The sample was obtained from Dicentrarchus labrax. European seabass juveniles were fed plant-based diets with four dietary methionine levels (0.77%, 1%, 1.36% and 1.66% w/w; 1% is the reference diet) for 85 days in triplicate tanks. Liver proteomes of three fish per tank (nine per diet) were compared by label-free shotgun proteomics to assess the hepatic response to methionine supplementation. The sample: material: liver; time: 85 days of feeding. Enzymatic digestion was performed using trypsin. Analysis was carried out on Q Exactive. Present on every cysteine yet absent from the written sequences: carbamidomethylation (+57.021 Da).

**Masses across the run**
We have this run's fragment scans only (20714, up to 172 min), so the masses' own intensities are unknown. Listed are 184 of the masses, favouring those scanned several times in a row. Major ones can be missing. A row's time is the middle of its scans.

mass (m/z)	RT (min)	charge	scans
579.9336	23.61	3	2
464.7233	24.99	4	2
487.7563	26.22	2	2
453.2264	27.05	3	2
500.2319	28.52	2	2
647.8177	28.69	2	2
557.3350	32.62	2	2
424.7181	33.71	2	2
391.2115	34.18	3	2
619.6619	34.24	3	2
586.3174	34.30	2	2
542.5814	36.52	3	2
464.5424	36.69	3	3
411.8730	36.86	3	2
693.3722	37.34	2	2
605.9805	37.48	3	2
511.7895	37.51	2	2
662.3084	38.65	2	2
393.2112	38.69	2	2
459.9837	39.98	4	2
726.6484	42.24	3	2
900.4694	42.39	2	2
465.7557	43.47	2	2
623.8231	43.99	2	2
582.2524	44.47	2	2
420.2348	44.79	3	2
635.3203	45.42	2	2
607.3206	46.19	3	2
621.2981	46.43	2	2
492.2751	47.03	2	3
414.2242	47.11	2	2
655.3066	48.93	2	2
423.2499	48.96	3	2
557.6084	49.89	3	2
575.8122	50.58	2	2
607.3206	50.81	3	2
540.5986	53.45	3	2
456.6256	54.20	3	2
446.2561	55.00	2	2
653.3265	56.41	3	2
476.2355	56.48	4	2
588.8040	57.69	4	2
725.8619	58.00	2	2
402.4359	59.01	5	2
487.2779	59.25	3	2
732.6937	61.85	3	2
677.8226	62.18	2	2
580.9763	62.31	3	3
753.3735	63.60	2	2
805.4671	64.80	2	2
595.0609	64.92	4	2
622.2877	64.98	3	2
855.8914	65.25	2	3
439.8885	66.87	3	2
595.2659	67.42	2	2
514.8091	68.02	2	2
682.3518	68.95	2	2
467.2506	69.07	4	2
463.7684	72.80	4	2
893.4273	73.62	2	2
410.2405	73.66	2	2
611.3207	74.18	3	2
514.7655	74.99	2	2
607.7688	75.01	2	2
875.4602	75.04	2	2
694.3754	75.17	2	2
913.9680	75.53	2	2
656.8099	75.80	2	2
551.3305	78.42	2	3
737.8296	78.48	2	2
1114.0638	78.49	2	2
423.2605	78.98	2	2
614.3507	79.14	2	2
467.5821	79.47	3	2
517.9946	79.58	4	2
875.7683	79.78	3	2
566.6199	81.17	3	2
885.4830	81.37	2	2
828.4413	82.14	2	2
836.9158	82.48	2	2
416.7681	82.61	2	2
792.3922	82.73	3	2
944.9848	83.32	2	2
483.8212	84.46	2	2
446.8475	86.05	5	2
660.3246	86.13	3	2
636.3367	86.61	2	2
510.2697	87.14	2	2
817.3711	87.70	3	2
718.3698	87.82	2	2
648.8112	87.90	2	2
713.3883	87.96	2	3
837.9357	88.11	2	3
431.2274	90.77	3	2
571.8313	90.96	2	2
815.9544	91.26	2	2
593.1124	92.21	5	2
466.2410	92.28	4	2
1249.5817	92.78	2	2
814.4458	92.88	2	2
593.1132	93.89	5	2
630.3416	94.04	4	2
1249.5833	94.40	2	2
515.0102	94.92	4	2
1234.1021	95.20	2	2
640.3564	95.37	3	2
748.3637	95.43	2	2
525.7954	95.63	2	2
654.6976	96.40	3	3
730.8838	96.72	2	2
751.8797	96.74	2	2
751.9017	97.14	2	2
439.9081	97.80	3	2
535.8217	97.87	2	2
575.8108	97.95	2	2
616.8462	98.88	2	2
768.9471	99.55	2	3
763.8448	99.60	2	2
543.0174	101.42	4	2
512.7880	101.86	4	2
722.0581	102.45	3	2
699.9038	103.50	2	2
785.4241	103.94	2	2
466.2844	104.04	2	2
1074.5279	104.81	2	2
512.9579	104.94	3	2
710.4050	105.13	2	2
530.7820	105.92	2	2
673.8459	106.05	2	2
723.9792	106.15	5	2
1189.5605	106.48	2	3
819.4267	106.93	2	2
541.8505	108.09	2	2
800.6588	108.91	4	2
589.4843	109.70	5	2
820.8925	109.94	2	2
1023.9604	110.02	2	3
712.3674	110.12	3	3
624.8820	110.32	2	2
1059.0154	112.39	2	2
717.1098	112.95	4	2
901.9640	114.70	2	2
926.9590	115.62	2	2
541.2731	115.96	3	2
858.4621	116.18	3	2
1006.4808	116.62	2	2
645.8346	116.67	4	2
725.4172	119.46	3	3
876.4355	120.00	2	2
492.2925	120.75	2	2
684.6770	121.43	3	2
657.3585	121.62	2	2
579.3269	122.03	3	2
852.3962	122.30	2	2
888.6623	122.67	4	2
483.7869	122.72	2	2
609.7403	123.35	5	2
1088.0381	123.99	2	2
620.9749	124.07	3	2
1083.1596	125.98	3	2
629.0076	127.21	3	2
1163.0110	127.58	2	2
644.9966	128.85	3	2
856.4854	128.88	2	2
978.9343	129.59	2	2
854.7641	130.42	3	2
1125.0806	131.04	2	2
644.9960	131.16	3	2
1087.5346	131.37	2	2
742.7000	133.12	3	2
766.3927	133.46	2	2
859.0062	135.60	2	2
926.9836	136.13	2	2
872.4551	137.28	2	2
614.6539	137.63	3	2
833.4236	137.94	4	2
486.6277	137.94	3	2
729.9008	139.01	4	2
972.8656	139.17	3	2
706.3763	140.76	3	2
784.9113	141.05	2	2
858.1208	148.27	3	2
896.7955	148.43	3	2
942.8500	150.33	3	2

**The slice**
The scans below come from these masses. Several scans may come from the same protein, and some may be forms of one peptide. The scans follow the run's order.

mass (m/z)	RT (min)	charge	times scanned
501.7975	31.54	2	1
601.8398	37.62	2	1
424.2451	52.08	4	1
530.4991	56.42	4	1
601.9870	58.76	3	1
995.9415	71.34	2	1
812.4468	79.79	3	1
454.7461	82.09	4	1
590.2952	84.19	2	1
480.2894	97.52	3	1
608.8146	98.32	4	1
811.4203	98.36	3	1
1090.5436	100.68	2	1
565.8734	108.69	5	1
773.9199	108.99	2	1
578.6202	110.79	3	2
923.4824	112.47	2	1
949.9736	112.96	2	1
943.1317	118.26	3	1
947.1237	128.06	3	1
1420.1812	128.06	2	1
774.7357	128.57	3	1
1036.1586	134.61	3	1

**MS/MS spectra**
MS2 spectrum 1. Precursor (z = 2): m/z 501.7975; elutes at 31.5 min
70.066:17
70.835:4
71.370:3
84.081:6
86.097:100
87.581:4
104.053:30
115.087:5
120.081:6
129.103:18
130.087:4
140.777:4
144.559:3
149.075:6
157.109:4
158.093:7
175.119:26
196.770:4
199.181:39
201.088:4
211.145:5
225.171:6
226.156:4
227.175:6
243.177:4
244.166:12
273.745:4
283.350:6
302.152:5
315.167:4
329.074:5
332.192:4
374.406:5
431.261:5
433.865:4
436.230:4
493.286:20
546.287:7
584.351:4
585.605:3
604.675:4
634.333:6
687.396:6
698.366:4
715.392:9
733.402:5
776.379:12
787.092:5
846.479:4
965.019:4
Candidate sequences:
- RLVASGMLR	99%
From: H1.0 linker histone (H10, E6ZGX2)
Annotation: [(175.119, "y1"), (634.333, "y6"), (733.402, "y7"), (846.479, "y8"), (584.351, "b6"), (715.392, "b7"), (157.109, "y1-H2O"), (158.093, "y1-NH3"), (698.366, "b7-NH3"), (687.396, "a7"), (493.286, "p-NH3^2"), (302.152, "GML internal"), (315.167, "VASG internal"), (86.097, "Imm-L/I"), (104.053, "Imm-M")]
Probably mixed in: LITEDVQGK (2+), giving b2 227.175, y3 332.192, y4 431.261, y5 546.287, y7 776.379

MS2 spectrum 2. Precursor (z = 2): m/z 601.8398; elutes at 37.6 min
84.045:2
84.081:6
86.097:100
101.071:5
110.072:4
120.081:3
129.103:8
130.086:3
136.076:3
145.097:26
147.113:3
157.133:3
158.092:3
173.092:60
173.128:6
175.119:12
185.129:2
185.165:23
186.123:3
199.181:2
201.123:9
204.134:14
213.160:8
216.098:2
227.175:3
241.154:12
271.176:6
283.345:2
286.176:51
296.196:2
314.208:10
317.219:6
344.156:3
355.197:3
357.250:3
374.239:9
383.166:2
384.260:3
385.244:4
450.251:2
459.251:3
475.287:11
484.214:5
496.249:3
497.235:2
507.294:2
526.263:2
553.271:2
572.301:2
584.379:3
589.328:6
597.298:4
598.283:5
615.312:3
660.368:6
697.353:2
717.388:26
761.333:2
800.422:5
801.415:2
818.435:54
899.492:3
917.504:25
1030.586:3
Candidate sequences:
- TAIVTGANTGIGK	99%
From: Zgc:64106 (zgc:64106, A0A8P4GEM3)
Annotation: [(147.113, "y1"), (204.134, "y2"), (317.219, "y3"), (374.239, "y4"), (475.287, "y5"), (589.328, "y6"), (660.368, "y7"), (717.388, "y8"), (818.435, "y9"), (917.504, "y10"), (459.251, "y10^2"), (1030.586, "y11"), (173.092, "b2"), (286.176, "b3"), (385.244, "b4"), (129.103, "y1-H2O"), (130.086, "y1-NH3"), (186.123, "y2-H2O"), (572.301, "y6-NH3"), (800.422, "y9-H2O"), (801.415, "y9-NH3"), (899.492, "y10-H2O"), (450.251, "y10-H2O^2"), (145.097, "a2"), (357.250, "a4"), (157.133, "AI-CO internal"), (173.128, "VT-CO internal"), (185.129, "AI internal"), (185.165, "IV-CO internal"), (201.123, "VT internal"), (213.160, "IV internal"), (216.098, "NT internal"), (296.196, "IVT-H2O internal"), (314.208, "IVT internal"), (344.156, "TGAN internal"), (84.081, "Imm-K-NH3"), (86.097, "Imm-L/I")]

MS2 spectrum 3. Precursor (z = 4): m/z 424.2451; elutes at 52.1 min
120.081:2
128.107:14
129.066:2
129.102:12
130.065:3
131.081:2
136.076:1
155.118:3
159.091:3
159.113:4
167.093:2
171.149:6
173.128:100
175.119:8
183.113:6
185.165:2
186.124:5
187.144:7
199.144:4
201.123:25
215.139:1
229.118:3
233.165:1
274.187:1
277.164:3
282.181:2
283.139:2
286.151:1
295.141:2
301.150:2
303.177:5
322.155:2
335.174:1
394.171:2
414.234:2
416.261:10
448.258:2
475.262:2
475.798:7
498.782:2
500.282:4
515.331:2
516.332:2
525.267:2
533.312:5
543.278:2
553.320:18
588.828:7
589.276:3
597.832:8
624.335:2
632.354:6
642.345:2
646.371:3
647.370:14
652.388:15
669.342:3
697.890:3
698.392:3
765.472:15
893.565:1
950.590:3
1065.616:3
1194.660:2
Candidate sequences:
- SIVTVEDGKLVHIQR	99%
From: Cellular retinoic acid-binding protein 1 (A0A8C4EBW9)
Annotation: [(175.119, "y1"), (303.177, "y2"), (416.261, "y3"), (553.320, "y4"), (277.164, "y4^2"), (652.388, "y5"), (765.472, "y6"), (893.565, "y7"), (950.590, "y8"), (475.798, "y8^2"), (1065.616, "y9"), (533.312, "y9^2"), (1194.660, "y10"), (597.832, "y10^2"), (647.370, "y11^2"), (697.890, "y12^2"), (201.123, "b2"), (286.151, "y2-NH3"), (588.828, "y10-H2O^2"), (183.113, "b2-H2O"), (282.181, "b3-H2O"), (173.128, "a2"), (186.124, "GK internal"), (229.118, "VE internal"), (301.150, "DGK internal"), (414.234, "DGKL internal"), (698.392, "y12^2 M+1")]

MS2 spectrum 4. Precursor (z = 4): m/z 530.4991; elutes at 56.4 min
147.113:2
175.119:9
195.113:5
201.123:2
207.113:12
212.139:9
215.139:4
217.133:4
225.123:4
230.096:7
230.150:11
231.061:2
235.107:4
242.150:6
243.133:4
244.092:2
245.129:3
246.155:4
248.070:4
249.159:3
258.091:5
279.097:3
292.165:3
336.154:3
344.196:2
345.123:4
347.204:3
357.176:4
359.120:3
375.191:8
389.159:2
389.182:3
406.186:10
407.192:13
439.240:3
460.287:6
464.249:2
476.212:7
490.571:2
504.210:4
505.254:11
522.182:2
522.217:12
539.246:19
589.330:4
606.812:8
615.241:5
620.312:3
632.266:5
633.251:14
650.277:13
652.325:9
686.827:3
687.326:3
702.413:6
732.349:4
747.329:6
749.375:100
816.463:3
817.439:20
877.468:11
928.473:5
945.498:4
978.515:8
Candidate sequences:
- KYDDQPCSFTKPFVCAR	99%
From: C-lectin-B (CLB, C6ETM6)
Annotation: [(175.119, "y1"), (246.155, "y2"), (406.186, "y3"), (505.254, "y4"), (652.325, "y5"), (749.375, "y6"), (375.191, "y6^2"), (877.468, "y7"), (439.240, "y7^2"), (978.515, "y8"), (606.812, "y10^2"), (686.827, "y11^2"), (490.571, "y12^3"), (292.165, "b2"), (407.192, "b3"), (522.217, "b4"), (650.277, "b5"), (747.329, "b6"), (389.159, "y3-NH3"), (732.349, "y6-NH3"), (389.182, "b3-H2O"), (504.210, "b4-H2O"), (632.266, "b5-H2O"), (633.251, "b5-NH3"), (207.113, "SF-CO internal"), (212.139, "TK-H2O internal"), (217.133, "PF-CO internal"), (230.096, "PC-CO internal"), (230.150, "TK internal"), (231.061, "DD internal"), (235.107, "SF internal"), (244.092, "DQ internal"), (245.129, "PF internal"), (248.070, "CS internal"), (258.091, "PC internal"), (279.097, "YD internal"), (336.154, "SFT internal"), (344.196, "PFV internal"), (345.123, "PCS internal"), (359.120, "DDQ internal"), (464.249, "SFTK internal"), (522.182, "YDDQ internal"), (687.326, "y11^2 M+1")]

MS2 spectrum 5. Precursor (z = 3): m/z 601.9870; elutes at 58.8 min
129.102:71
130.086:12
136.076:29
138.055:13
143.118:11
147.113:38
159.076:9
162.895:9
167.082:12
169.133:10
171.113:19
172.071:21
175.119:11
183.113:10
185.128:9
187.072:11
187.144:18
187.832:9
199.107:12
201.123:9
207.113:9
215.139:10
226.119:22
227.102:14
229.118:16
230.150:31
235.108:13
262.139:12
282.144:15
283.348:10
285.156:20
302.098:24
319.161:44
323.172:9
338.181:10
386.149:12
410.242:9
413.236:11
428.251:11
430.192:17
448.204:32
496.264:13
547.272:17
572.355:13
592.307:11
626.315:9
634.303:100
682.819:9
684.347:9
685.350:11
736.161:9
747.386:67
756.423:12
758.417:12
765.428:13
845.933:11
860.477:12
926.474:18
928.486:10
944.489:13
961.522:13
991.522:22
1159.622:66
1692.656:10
Candidate sequences:
- IGNMTKPTTIISVEGDK	99%
From: Cellular retinoic acid-binding protein 1 (A0A8C4EBW9)
Annotation: [(147.113, "y1"), (262.139, "y2"), (319.161, "y3"), (448.204, "y4"), (547.272, "y5"), (634.303, "y6"), (747.386, "y7"), (860.477, "y8"), (961.522, "y9"), (1159.622, "y11"), (845.933, "y16^2"), (171.113, "b2"), (285.156, "b3"), (323.172, "b6^2"), (944.489, "b9"), (129.102, "y1-H2O"), (130.086, "y1-NH3"), (430.192, "y4-H2O"), (926.474, "b9-H2O"), (143.118, "a2"), (159.076, "EG-CO internal"), (172.071, "GN internal"), (183.113, "IS-H2O internal"), (187.072, "EG internal"), (187.144, "TI-CO internal"), (199.107, "PT internal"), (201.123, "IS internal"), (215.139, "TI internal"), (229.118, "VE internal"), (230.150, "TK internal"), (302.098, "EGD internal"), (413.236, "PTTI internal"), (428.251, "TKPT internal")]

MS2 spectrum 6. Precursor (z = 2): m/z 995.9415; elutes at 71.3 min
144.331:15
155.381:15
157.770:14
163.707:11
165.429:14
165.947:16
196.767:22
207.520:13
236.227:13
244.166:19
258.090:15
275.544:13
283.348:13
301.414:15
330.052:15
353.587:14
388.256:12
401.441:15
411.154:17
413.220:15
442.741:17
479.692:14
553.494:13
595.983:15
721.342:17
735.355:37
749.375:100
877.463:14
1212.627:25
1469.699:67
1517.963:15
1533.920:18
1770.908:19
Candidate sequences:
- YDDQPCSFTKPFVCAR	90%
From: C-lectin-B (CLB, C6ETM6)
Annotation: [(749.375, "y6"), (877.463, "y7"), (1212.627, "y10"), (1469.699, "y12"), (735.355, "y12^2")]

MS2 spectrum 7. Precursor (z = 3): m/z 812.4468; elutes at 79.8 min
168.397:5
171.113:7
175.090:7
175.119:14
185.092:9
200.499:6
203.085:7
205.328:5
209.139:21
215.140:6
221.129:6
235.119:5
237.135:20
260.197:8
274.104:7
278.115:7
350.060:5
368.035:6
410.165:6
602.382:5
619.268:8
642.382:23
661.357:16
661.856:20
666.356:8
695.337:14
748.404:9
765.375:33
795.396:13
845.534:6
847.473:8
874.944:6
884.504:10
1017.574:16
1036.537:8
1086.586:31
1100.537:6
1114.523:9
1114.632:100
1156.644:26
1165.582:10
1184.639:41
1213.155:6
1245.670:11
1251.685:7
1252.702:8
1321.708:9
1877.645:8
Candidate sequences:
- RLQGTGVTANSVHPGIVMTEVLR	90%
From: Zgc:64106 (zgc:64106, A0A8P4GEM3)
Annotation: [(175.119, "y1"), (748.404, "y6"), (847.473, "y7"), (1017.574, "y9"), (1114.632, "y10"), (1251.685, "y11"), (884.504, "b9"), (1184.639, "b12"), (1321.708, "b13"), (661.357, "b13^2"), (1156.644, "a12"), (661.856, "b13^2 M+1")]

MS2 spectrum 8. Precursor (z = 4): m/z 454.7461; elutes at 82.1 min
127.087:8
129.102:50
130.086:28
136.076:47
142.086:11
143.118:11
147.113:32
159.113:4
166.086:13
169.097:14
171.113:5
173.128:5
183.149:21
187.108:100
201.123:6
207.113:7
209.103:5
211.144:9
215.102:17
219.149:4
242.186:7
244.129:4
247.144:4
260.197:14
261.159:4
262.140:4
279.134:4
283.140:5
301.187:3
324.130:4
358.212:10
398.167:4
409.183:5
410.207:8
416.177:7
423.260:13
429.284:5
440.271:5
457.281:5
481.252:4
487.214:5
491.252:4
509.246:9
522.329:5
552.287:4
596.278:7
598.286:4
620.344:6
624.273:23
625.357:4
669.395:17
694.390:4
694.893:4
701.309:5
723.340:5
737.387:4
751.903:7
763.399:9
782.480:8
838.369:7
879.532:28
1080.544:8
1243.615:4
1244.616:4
Candidate sequences:
- VDVN[Deamidated]GKDAHPLFVYLK	95%
From: Glutathione peroxidase (GPX, E6ZG62)
Annotation: [(147.113, "y1"), (260.197, "y2"), (423.260, "y3"), (522.329, "y4"), (669.395, "y5"), (782.480, "y6"), (879.532, "y7"), (440.271, "y7^2"), (694.390, "y12^2"), (751.903, "y13^2"), (215.102, "b2"), (129.102, "y1-H2O"), (130.086, "y1-NH3"), (242.186, "y2-H2O"), (187.108, "a2"), (183.149, "PL-CO internal"), (209.103, "AH internal"), (211.144, "PL internal"), (219.149, "FV-CO internal"), (244.129, "KD internal"), (247.144, "FV internal"), (261.159, "LF internal"), (324.130, "DAH internal"), (358.212, "PLF internal"), (410.207, "FVY internal"), (416.177, "N[Deamidated]GKD internal"), (457.281, "PLFV internal"), (620.344, "PLFVY internal"), (136.076, "Imm-Y"), (694.893, "y12^2 M+1")]

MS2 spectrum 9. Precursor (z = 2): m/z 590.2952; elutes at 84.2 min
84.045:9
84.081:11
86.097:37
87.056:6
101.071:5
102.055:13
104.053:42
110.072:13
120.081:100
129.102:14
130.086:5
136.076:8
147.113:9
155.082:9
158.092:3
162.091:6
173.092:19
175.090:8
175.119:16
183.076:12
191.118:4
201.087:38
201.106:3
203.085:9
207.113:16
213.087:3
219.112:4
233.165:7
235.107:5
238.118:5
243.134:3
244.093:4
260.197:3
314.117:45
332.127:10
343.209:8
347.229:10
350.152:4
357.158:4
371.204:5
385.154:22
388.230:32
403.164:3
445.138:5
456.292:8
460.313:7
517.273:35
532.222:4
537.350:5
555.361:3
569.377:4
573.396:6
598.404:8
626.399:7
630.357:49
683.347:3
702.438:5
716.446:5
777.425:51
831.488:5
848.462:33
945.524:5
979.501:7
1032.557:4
Candidate sequences:
- EAMAFLEGGVR	99%
From: Medium-chain acyl-CoA ligase ACSF2, mitochondrial (acsf2, A0A8C4DFY0)
Annotation: [(175.119, "y1"), (388.230, "y4"), (517.273, "y5"), (630.357, "y6"), (777.425, "y7"), (848.462, "y8"), (979.501, "y9"), (201.087, "b2"), (332.127, "b3"), (403.164, "b4"), (158.092, "y1-NH3"), (371.204, "y4-NH3"), (183.076, "b2-H2O"), (314.117, "b3-H2O"), (385.154, "b4-H2O"), (532.222, "b5-H2O"), (102.055, "a1"), (173.092, "a2"), (175.090, "AM-CO internal"), (191.118, "AF-CO internal"), (203.085, "AM internal"), (219.112, "AF internal"), (243.134, "LE internal"), (244.093, "EGG internal"), (350.152, "MAF internal"), (84.045, "Imm-E-H2O"), (86.097, "Imm-L/I"), (104.053, "Imm-M"), (120.081, "Imm-F")]
Probably mixed in: FSNEELLSLK (2+), giving y1 147.113, b2 235.107, y2 260.197, y3 347.229, y4 460.313, y5 573.396, y6 702.438, y7 831.488, y8 945.524, y9 1032.557

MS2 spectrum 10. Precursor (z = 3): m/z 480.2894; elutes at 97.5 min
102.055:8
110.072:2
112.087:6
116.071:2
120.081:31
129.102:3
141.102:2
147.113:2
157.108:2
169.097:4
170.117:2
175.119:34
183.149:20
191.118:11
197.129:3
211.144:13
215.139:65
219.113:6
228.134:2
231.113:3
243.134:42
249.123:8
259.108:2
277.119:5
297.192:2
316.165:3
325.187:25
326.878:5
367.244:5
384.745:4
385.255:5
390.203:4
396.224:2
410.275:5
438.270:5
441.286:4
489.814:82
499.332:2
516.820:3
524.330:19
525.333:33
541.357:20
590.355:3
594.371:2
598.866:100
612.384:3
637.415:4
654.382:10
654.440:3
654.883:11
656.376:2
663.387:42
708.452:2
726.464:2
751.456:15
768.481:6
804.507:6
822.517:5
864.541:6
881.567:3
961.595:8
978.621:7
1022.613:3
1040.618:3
Candidate sequences:
- IEFAPLNIPLRR	99%
From: Acyltransferase (mogat3a, A0A8P4KJZ7)
Annotation: [(175.119, "y1"), (541.357, "y4"), (654.440, "y5"), (768.481, "y6"), (384.745, "y6^2"), (881.567, "y7"), (441.286, "y7^2"), (978.621, "y8"), (489.814, "y8^2"), (525.333, "y9^2"), (598.866, "y10^2"), (663.387, "y11^2"), (243.134, "b2"), (390.203, "b3"), (157.108, "y1-H2O"), (524.330, "y4-NH3"), (637.415, "y5-NH3"), (751.456, "y6-NH3"), (864.541, "y7-NH3"), (961.595, "y8-NH3"), (516.820, "y9-NH3^2"), (590.355, "y10-NH3^2"), (654.382, "y11-H2O^2"), (215.139, "a2"), (141.102, "AP-CO internal"), (169.097, "AP internal"), (183.149, "PL-CO internal"), (191.118, "FA-CO internal"), (211.144, "PL internal"), (219.113, "FA internal"), (228.134, "LN internal"), (249.123, "EF-CO internal"), (259.108, "EF-H2O internal"), (277.119, "EF internal"), (316.165, "FAP internal"), (325.187, "PLN internal"), (367.244, "PLR internal"), (396.224, "APLN internal"), (438.270, "PLNI internal"), (102.055, "Imm-E"), (112.087, "Imm-R-NH3"), (120.081, "Imm-F"), (654.883, "y11-H2O^2 M+1")]

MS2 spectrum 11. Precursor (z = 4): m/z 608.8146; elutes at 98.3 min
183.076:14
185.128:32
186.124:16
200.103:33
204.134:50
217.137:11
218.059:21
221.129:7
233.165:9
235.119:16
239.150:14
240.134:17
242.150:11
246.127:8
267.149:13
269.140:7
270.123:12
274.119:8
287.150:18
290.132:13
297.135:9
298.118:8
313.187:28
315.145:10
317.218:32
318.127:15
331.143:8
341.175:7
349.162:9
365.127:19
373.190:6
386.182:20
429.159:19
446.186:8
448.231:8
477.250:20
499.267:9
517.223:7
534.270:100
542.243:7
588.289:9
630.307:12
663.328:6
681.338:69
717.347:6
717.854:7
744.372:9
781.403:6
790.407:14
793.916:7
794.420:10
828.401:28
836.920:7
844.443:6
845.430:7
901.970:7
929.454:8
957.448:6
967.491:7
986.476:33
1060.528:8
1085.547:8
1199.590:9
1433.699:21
Candidate sequences:
- IAQWMIQKPHNVGTFFGCIGK	99%
From: Adenosine kinase (A0A8C4DC40)
Annotation: [(204.134, "y2"), (317.218, "y3"), (477.250, "y4"), (534.270, "y5"), (681.338, "y6"), (341.175, "y6^2"), (828.401, "y7"), (929.454, "y8"), (986.476, "y9"), (1085.547, "y10"), (1199.590, "y11"), (1433.699, "y13"), (717.347, "y13^2"), (781.403, "y14^2"), (845.430, "y15^2"), (901.970, "y16^2"), (967.491, "y17^2"), (1060.528, "y18^2"), (185.128, "b2"), (313.187, "b3"), (499.267, "b4"), (630.307, "b5"), (186.124, "y2-H2O"), (836.920, "y15-NH3^2"), (793.916, "b14-H2O^2"), (200.103, "AQ internal"), (218.059, "GC internal"), (235.119, "PH internal"), (242.150, "IQ internal"), (287.150, "QW-CO internal"), (290.132, "WM-CO internal"), (315.145, "QW internal"), (318.127, "WM internal"), (331.143, "GCI internal"), (349.162, "PHN internal"), (365.127, "FGC internal"), (373.190, "MIQ internal"), (386.182, "AQW internal"), (446.186, "QWM internal"), (448.231, "PHNV internal"), (517.223, "AQWM internal"), (717.854, "y13^2 M+1"), (794.420, "b14-H2O^2 M+1")]

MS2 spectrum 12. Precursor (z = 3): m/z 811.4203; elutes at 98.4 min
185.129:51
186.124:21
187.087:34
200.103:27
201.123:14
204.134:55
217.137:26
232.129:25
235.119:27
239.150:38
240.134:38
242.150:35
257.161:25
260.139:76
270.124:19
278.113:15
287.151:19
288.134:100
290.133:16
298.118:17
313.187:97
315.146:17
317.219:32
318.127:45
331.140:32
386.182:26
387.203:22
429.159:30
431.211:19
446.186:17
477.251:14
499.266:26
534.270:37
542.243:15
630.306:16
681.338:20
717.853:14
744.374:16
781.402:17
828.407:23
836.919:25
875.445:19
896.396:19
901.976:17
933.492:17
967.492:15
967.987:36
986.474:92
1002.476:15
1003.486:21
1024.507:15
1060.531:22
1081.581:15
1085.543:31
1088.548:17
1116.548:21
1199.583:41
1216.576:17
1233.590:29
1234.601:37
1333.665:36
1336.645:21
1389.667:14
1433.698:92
The same neutral mass as scan 11, in a different charge state and at about the same time. The peaks in common include scan 11's y9, y10, y11, y13, y14^2, y16^2, y17^2 and y18^2.
Candidate sequences:
- IAQWMIQKPHNVGTFFGCIGK	99%
From: Adenosine kinase (A0A8C4DC40)
Annotation: [(204.134, "y2"), (317.219, "y3"), (477.251, "y4"), (534.270, "y5"), (681.338, "y6"), (828.407, "y7"), (986.474, "y9"), (1085.543, "y10"), (1199.583, "y11"), (1336.645, "y12"), (1433.698, "y13"), (781.402, "y14^2"), (901.976, "y16^2"), (967.492, "y17^2"), (1060.531, "y18^2"), (185.129, "b2"), (313.187, "b3"), (499.266, "b4"), (630.306, "b5"), (186.124, "y2-H2O"), (836.919, "y15-NH3^2"), (331.140, "GCI internal"), (386.182, "AQW internal"), (431.211, "WMI internal"), (446.186, "QWM internal")]

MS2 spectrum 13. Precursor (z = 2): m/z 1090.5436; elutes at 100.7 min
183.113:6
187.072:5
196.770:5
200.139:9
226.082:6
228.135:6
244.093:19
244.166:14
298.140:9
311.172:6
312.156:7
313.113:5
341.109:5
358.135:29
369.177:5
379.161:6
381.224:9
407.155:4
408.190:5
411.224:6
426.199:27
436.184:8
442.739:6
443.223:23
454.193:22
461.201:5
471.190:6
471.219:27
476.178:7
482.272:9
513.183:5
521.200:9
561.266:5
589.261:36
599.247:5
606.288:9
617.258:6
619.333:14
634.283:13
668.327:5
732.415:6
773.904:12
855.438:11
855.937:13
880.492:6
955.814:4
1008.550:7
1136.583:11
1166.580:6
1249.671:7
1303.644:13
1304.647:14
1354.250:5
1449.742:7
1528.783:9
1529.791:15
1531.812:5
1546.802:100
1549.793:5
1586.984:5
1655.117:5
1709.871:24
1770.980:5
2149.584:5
Candidate sequences:
- GGENIYPAEIEQFLHTHPK	99%
From: Medium-chain acyl-CoA ligase ACSF2, mitochondrial (acsf2, A0A8C4DFY0)
Annotation: [(244.166, "y2"), (381.224, "y3"), (482.272, "y4"), (619.333, "y5"), (732.415, "y6"), (1136.583, "y9"), (1249.671, "y10"), (1449.742, "y12"), (1546.802, "y13"), (773.904, "y13^2"), (1709.871, "y14"), (855.438, "y14^2"), (244.093, "b3"), (358.135, "b4"), (471.219, "b5"), (634.283, "b6"), (1528.783, "y13-H2O"), (226.082, "b3-H2O"), (341.109, "b4-NH3"), (454.193, "b5-NH3"), (617.258, "b6-NH3"), (443.223, "a5"), (606.288, "a6"), (187.072, "GE internal"), (200.139, "NI-CO internal"), (228.135, "NI internal"), (298.140, "PAE internal"), (411.224, "PAEI internal"), (461.201, "YPAE internal"), (668.327, "PAEIEQ internal"), (855.937, "y14^2 M+1"), (1529.791, "y13-H2O M+1")]

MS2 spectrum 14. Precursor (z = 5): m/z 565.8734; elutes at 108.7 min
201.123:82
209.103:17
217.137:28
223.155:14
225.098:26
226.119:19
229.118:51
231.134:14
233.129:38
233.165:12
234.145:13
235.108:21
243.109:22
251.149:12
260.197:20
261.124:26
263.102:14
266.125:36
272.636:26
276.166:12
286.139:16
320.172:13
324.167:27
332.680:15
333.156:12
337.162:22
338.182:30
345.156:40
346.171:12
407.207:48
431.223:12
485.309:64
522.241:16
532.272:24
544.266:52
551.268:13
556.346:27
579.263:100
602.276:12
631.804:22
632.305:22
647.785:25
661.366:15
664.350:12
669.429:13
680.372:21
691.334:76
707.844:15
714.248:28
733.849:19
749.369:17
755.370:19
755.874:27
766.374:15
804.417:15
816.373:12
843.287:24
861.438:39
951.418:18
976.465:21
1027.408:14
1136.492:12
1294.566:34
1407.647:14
Candidate sequences:
- GAHAGQGLGNAFLSHISACDGIFHMTR	99%
From: Obg like ATPase 1 (A0A8C4EGE8)
Annotation: [(276.166, "y2"), (407.207, "y3"), (544.266, "y4"), (272.636, "y4^2"), (691.334, "y5"), (346.171, "y5^2"), (804.417, "y6"), (861.438, "y7"), (431.223, "y7^2"), (976.465, "y8"), (1136.492, "y9"), (1294.566, "y11"), (647.785, "y11^2"), (1407.647, "y12"), (816.373, "y14^2"), (266.125, "b3"), (337.162, "b4"), (522.241, "b6"), (579.263, "b7"), (749.369, "b9"), (551.268, "a7"), (243.109, "GQG internal"), (286.139, "DGI internal"), (320.172, "LSH-H2O internal"), (333.156, "NAF internal"), (338.182, "LSH internal")]

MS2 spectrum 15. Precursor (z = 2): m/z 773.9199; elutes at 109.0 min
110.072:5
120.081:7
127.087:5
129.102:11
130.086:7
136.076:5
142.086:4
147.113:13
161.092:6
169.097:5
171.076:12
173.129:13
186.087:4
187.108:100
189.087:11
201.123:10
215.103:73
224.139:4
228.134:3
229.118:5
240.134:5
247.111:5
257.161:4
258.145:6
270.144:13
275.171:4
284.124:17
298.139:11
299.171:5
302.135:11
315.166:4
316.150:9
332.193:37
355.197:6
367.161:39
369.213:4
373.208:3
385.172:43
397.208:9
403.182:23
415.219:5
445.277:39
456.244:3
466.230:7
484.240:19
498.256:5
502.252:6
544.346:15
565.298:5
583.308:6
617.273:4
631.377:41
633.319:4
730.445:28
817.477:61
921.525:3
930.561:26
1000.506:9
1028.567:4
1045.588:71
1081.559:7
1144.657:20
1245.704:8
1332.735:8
Candidate sequences:
- DVSTVDLSVSVLGQK	99%
From: (S)-2-hydroxy-acid oxidase (hao1, A0A8C4EIC0)
Annotation: [(147.113, "y1"), (275.171, "y2"), (332.193, "y3"), (445.277, "y4"), (544.346, "y5"), (631.377, "y6"), (730.445, "y7"), (817.477, "y8"), (930.561, "y9"), (1045.588, "y10"), (1144.657, "y11"), (1245.704, "y12"), (1332.735, "y13"), (215.103, "b2"), (302.135, "b3"), (403.182, "b4"), (502.252, "b5"), (617.273, "b6"), (129.102, "y1-H2O"), (130.086, "y1-NH3"), (257.161, "y2-H2O"), (258.145, "y2-NH3"), (315.166, "y3-NH3"), (1028.567, "y10-NH3"), (284.124, "b3-H2O"), (385.172, "b4-H2O"), (484.240, "b5-H2O"), (187.108, "a2"), (161.092, "ST-CO internal"), (171.076, "ST-H2O internal"), (173.129, "TV-CO internal"), (186.087, "GQ internal"), (189.087, "ST internal"), (201.123, "TV internal"), (229.118, "DL internal"), (298.139, "TVD-H2O internal"), (299.171, "LGQ internal"), (316.150, "TVD internal"), (373.208, "SVSV internal"), (415.219, "VDLS internal")]

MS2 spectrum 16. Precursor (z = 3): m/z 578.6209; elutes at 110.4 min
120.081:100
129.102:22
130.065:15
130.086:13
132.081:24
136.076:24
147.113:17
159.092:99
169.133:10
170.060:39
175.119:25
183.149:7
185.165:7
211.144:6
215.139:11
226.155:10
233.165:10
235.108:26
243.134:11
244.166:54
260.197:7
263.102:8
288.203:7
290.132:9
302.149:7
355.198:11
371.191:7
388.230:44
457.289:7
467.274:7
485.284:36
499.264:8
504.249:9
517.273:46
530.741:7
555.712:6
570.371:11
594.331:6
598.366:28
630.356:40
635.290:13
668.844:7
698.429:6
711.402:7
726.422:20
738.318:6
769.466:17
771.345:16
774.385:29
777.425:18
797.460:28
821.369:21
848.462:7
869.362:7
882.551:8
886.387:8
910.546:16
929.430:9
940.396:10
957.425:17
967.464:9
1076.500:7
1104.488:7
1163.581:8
Against scan 9, the neutral mass is about 554.27 Da heavier. The peaks in common include that scan's y1, y4, y5, y6, y7 and y8. Shifted by that mass: scan 9's b3 to 886.387 (b7 here), b4 to 957.425 (b8 here).
Candidate sequences:
- WPDREAMAFLEGGVR	99%
From: Medium-chain acyl-CoA ligase ACSF2, mitochondrial (acsf2, A0A8C4DFY0)
Annotation: [(175.119, "y1"), (388.230, "y4"), (517.273, "y5"), (630.356, "y6"), (777.425, "y7"), (848.462, "y8"), (774.385, "y14^2"), (886.387, "b7"), (957.425, "b8"), (1104.488, "b9"), (499.264, "y5-H2O"), (738.318, "b6-NH3"), (869.362, "b7-NH3"), (940.396, "b8-NH3"), (929.430, "a8"), (1076.500, "a9"), (215.139, "LE-CO internal"), (243.134, "LE internal"), (120.081, "Imm-F"), (159.092, "Imm-W")]

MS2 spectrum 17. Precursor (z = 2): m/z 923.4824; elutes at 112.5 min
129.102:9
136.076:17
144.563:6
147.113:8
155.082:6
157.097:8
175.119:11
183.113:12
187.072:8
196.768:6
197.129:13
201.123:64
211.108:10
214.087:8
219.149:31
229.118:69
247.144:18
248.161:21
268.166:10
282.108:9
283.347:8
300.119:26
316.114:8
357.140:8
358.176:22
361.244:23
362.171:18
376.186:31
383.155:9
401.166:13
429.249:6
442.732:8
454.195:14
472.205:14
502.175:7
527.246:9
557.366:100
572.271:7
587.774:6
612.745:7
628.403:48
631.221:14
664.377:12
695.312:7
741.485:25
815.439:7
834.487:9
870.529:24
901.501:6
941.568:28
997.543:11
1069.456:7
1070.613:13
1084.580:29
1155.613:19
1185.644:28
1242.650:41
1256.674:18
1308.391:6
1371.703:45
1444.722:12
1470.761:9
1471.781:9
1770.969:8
Candidate sequences:
- EVFVDADEAEIAPVLTK	99%
From: FAD synthase (A0A8C4F400)
Annotation: [(147.113, "y1"), (248.161, "y2"), (361.244, "y3"), (557.366, "y5"), (628.403, "y6"), (741.485, "y7"), (870.529, "y8"), (941.568, "y9"), (1070.613, "y10"), (1185.644, "y11"), (1256.674, "y12"), (1371.703, "y13"), (1470.761, "y14"), (229.118, "b2"), (376.186, "b3"), (129.102, "y1-H2O"), (211.108, "b2-H2O"), (358.176, "b3-H2O"), (572.271, "b5-H2O"), (201.123, "a2"), (187.072, "DA internal"), (197.129, "PV internal"), (219.149, "VF-CO internal"), (247.144, "VF internal"), (268.166, "APV internal"), (316.114, "ADE internal"), (362.171, "FVD internal"), (401.166, "VDAD internal")]

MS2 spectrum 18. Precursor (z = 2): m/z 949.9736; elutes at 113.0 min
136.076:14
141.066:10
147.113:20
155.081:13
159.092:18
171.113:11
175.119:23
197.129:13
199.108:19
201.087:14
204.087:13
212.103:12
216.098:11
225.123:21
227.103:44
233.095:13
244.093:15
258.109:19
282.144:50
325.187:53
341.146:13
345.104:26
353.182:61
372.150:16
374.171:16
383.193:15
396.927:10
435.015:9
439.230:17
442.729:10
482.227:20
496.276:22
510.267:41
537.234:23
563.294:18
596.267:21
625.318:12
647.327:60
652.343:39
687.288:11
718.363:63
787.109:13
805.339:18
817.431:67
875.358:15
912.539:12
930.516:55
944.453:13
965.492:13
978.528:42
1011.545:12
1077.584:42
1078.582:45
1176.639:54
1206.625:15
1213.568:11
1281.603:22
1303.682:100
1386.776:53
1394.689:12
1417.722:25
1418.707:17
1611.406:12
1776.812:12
Candidate sequences:
- [Gln->pyro-Glu]-QIGAENPEFLVAHAYTR	99%
From: Heme oxygenase (LOC127354161, A1YVV0)
Annotation: [(175.119, "y1"), (439.230, "y3"), (510.267, "y4"), (647.327, "y5"), (718.363, "y6"), (817.431, "y7"), (930.516, "y8"), (1077.584, "y9"), (1206.625, "y10"), (1303.682, "y11"), (652.343, "y11^2"), (1417.722, "y12"), (225.123, "b2"), (282.144, "b3"), (353.182, "b4"), (482.227, "b5"), (596.267, "b6"), (805.339, "b8-NH3"), (197.129, "a2"), (325.187, "a4"), (171.113, "IG internal"), (199.108, "PE-CO internal"), (201.087, "AE internal"), (212.103, "NP internal"), (216.098, "EN-CO internal"), (227.103, "PE internal"), (244.093, "EN internal"), (258.109, "GAE internal"), (341.146, "ENP internal"), (372.150, "GAEN internal"), (374.171, "PEF internal"), (136.076, "Imm-Y"), (1078.582, "y9 M+1")]

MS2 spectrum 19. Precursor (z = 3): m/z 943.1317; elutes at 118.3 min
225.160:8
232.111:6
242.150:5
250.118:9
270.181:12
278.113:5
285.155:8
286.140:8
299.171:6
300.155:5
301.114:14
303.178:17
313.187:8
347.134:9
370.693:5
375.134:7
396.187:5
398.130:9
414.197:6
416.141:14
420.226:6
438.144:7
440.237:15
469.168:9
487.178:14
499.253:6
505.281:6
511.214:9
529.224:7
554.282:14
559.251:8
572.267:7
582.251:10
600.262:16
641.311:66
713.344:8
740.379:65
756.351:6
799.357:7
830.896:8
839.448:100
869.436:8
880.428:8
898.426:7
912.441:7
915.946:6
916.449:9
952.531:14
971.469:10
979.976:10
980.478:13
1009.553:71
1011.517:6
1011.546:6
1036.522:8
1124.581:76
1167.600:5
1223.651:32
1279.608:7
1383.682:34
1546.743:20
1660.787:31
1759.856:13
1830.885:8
Candidate sequences:
- GVLN[Deamidated]GQDAIQAVNYCVDGIVVSNHGAR	90%
From: (S)-2-hydroxy-acid oxidase (hao1, A0A8C4EIC0)
Annotation: [(303.178, "y3"), (440.237, "y4"), (554.282, "y5"), (641.311, "y6"), (740.379, "y7"), (370.693, "y7^2"), (839.448, "y8"), (420.226, "y8^2"), (952.531, "y9"), (1009.553, "y10"), (505.281, "y10^2"), (1124.581, "y11"), (1223.651, "y12"), (1383.682, "y13"), (1546.743, "y14"), (1660.787, "y15"), (830.896, "y15^2"), (1759.856, "y16"), (880.428, "y16^2"), (1830.885, "y17"), (915.946, "y17^2"), (979.976, "y18^2"), (1036.522, "y19^2"), (1279.608, "y24^2"), (270.181, "b3"), (756.351, "b8"), (869.436, "b9"), (1167.600, "b12"), (971.469, "y18-NH3^2"), (242.150, "IQ internal"), (250.118, "NY-CO internal"), (278.113, "NY internal"), (285.155, "AVN internal"), (286.140, "LN[Deamidated]G internal"), (299.171, "QAV internal"), (300.155, "DAI internal"), (301.114, "N[Deamidated]GQ internal"), (313.187, "AIQ internal"), (375.134, "CVD internal"), (414.197, "LN[Deamidated]GQ internal"), (416.141, "N[Deamidated]GQD internal"), (438.144, "NYC internal"), (916.449, "y17^2 M+1"), (980.478, "y18^2 M+1")]

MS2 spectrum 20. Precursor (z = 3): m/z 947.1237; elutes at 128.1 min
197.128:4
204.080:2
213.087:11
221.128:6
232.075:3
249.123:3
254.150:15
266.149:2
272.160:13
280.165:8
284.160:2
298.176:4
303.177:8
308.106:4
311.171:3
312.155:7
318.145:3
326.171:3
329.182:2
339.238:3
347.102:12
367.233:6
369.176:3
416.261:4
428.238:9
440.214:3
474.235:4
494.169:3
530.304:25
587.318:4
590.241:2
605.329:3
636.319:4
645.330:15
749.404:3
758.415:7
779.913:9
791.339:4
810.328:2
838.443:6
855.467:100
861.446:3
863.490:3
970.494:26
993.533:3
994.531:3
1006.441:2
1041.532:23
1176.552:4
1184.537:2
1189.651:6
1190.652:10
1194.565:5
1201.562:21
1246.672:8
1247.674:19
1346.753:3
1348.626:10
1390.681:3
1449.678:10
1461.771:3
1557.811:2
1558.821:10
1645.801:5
Candidate sequences:
- GITIGYGTTENSPVTFCADPLDNIQR	99%
From: Medium-chain acyl-CoA ligase ACSF2, mitochondrial (acsf2, A0A8C4DFY0)
Annotation: [(303.177, "y2"), (416.261, "y3"), (530.304, "y4"), (645.330, "y5"), (758.415, "y6"), (855.467, "y7"), (428.238, "y7^2"), (970.494, "y8"), (1041.532, "y9"), (1201.562, "y10"), (1348.626, "y11"), (1449.678, "y12"), (1645.801, "y14"), (272.160, "b3"), (605.329, "b6"), (1194.565, "b12"), (1390.681, "b14"), (838.443, "y7-NH3"), (1184.537, "y10-NH3"), (254.150, "b3-H2O"), (367.233, "b4-H2O"), (587.318, "b6-H2O"), (1176.552, "b12-H2O"), (197.128, "PV internal"), (204.080, "CA-CO internal"), (213.087, "DP internal"), (221.128, "TF-CO internal"), (232.075, "CA internal"), (249.123, "TF internal"), (266.149, "SPV-H2O internal"), (280.165, "PVT-H2O internal"), (284.160, "SPV internal"), (298.176, "PVT internal"), (308.106, "FC internal"), (326.171, "DPL internal"), (347.102, "CAD internal"), (440.214, "PLDN internal"), (494.169, "FCAD internal")]

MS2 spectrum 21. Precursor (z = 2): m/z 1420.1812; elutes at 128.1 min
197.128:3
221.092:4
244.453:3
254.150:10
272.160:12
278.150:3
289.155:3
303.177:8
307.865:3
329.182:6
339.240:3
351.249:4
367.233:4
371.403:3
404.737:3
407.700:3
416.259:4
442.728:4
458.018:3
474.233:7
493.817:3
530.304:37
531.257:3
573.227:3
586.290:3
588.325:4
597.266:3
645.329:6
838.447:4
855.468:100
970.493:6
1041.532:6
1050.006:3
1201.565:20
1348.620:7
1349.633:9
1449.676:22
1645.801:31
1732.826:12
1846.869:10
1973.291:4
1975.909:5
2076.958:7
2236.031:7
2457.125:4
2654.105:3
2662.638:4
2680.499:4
Same neutral mass as scan 20, at another charge and at about the same time. Recurring here: that scan's y5, y7, y8, y9, y10, y11, y12 and y14.
Candidate sequences:
- GITIGYGTTENSPVTFCADPLDNIQR	99%
From: Medium-chain acyl-CoA ligase ACSF2, mitochondrial (acsf2, A0A8C4DFY0)
Annotation: [(303.177, "y2"), (416.259, "y3"), (530.304, "y4"), (645.329, "y5"), (855.468, "y7"), (970.493, "y8"), (1041.532, "y9"), (1201.565, "y10"), (1348.620, "y11"), (1449.676, "y12"), (1645.801, "y14"), (1732.826, "y15"), (1846.869, "y16"), (1975.909, "y17"), (2076.958, "y18"), (272.160, "b3"), (838.447, "y7-NH3"), (254.150, "b3-H2O"), (367.233, "b4-H2O"), (197.128, "PV internal"), (221.092, "GY internal"), (1349.633, "y11 M+1")]

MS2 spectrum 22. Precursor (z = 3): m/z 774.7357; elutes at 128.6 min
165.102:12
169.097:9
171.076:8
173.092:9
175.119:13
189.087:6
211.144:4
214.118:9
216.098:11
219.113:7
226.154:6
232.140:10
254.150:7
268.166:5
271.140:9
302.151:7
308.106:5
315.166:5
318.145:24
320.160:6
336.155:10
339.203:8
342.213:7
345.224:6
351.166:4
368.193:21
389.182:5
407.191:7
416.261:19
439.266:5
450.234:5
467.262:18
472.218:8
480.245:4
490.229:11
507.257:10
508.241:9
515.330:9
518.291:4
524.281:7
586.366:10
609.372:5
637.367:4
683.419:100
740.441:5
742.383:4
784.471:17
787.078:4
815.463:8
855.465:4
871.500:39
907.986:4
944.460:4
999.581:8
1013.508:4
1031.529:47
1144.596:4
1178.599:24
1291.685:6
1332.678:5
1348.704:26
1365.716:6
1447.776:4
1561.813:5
Candidate sequences: unidentified

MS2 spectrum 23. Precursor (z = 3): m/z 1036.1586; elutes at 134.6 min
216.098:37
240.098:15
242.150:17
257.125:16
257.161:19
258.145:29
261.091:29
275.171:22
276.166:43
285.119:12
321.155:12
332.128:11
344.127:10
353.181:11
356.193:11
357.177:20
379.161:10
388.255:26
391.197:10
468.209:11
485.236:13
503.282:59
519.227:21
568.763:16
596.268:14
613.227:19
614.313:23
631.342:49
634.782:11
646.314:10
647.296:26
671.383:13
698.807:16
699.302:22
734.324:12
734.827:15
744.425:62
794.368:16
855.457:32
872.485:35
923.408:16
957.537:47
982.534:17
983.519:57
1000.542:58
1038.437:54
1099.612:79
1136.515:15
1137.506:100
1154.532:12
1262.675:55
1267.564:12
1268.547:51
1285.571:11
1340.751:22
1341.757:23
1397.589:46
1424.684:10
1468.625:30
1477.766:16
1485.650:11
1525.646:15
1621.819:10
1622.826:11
Candidate sequences:
- QPGMLHFEDVMEAGSSQYVQQLQDLQK	99%
From: Medium-chain acyl-CoA ligase ACSF2, mitochondrial (acsf2, A0A8C4DFY0)
Annotation: [(275.171, "y2"), (388.255, "y3"), (503.282, "y4"), (631.342, "y5"), (744.425, "y6"), (872.485, "y7"), (1000.542, "y8"), (1099.612, "y9"), (1262.675, "y10"), (1477.766, "y12"), (1621.819, "y14"), (1154.532, "b10"), (1285.571, "b11"), (1485.650, "b13"), (257.161, "y2-H2O"), (258.145, "y2-NH3"), (614.313, "y5-NH3"), (855.457, "y7-NH3"), (982.534, "y8-H2O"), (983.519, "y8-NH3"), (646.314, "b6-H2O"), (647.296, "b6-NH3"), (794.368, "b7-NH3"), (923.408, "b8-NH3"), (1038.437, "b9-NH3"), (519.227, "b9-H2O^2"), (1136.515, "b10-H2O"), (1137.506, "b10-NH3"), (568.763, "b10-H2O^2"), (1267.564, "b11-H2O"), (1268.547, "b11-NH3"), (634.782, "b11-NH3^2"), (1397.589, "b12-NH3"), (698.807, "b12-H2O^2"), (699.302, "b12-NH3^2"), (1468.625, "b13-NH3"), (734.324, "b13-H2O^2"), (1525.646, "b14-NH3"), (216.098, "SQ internal"), (242.150, "QL internal"), (257.125, "QQ internal"), (261.091, "ME internal"), (332.128, "MEA internal"), (356.193, "VQQ internal"), (357.177, "LQD internal"), (379.161, "SQY internal"), (391.197, "QYV internal"), (485.236, "QLQD internal"), (734.827, "b13-H2O^2 M+1"), (1622.826, "y14 M+1")]

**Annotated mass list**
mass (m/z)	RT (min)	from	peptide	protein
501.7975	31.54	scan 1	RLVASGMLR	H10
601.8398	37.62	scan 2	TAIVTGANTGIGK	Zgc:64106 (A0A8P4GEM3)
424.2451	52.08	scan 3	SIVTVEDGKLVHIQR	Cellular retinoic acid-binding protein 1 (A0A8C4EBW9)
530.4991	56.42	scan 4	KYDDQPCSFTKPFVCAR	CLB
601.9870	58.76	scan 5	IGNMTKPTTIISVEGDK	Cellular retinoic acid-binding protein 1 (A0A8C4EBW9)
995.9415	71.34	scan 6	YDDQPCSFTKPFVCAR	CLB
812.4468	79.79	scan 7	RLQGTGVTANSVHPGIVMTEVLR	Zgc:64106 (A0A8P4GEM3)
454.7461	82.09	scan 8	VDVN[Deamidated]GKDAHPLFVYLK	GPX
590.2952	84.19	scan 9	EAMAFLEGGVR	acsf2
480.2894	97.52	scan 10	IEFAPLNIPLRR	mogat3a
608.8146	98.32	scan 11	IAQWMIQKPHNVGTFFGCIGK	Adenosine kinase (A0A8C4DC40)
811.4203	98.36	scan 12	IAQWMIQKPHNVGTFFGCIGK	Adenosine kinase (A0A8C4DC40)
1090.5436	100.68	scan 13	GGENIYPAEIEQFLHTHPK	acsf2
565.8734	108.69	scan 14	GAHAGQGLGNAFLSHISACDGIFHMTR	Obg like ATPase 1 (A0A8C4EGE8)
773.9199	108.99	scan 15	DVSTVDLSVSVLGQK	hao1
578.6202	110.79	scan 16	WPDREAMAFLEGGVR	acsf2
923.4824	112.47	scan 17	EVFVDADEAEIAPVLTK	FAD synthase (A0A8C4F400)
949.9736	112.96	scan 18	[Gln->pyro-Glu]-QIGAENPEFLVAHAYTR	Heme oxygenase (A1YVV0)
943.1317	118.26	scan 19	GVLN[Deamidated]GQDAIQAVNYCVDGIVVSNHGAR	hao1
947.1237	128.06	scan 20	GITIGYGTTENSPVTFCADPLDNIQR	acsf2
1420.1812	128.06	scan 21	GITIGYGTTENSPVTFCADPLDNIQR	acsf2
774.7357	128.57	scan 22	unassigned	-
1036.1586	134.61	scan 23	QPGMLHFEDVMEAGSSQYVQQLQDLQK	acsf2

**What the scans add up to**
- Scans 2 and 7: 2 peptides of Zgc:64106 (zgc:64106, A0A8P4GEM3). These scans cover residues 65-77 and 242-264 of its 342 residues.
- Scans 3 and 5: 2 peptides of Cellular retinoic acid-binding protein 1 (A0A8C4EBW9). These scans cover residues 91-107 and 141-155 of its 191 residues.
- Scans 4 and 6: 2 peptides of C-lectin-B (CLB, C6ETM6). These scans cover residues 154-170 of its 172 residues.
- Scans 9, 13, 16, 20, 21 and 23: 5 peptides of Medium-chain acyl-CoA ligase ACSF2, mitochondrial (acsf2, A0A8C4DFY0). These scans cover residues 53-67, 191-217, 368-393 and 481-499 of its 573 residues.
- Scans 15 and 19: 2 peptides of (S)-2-hydroxy-acid oxidase (hao1, A0A8C4EIC0). These scans cover residues 56-70 and 240-266 of its 372 residues.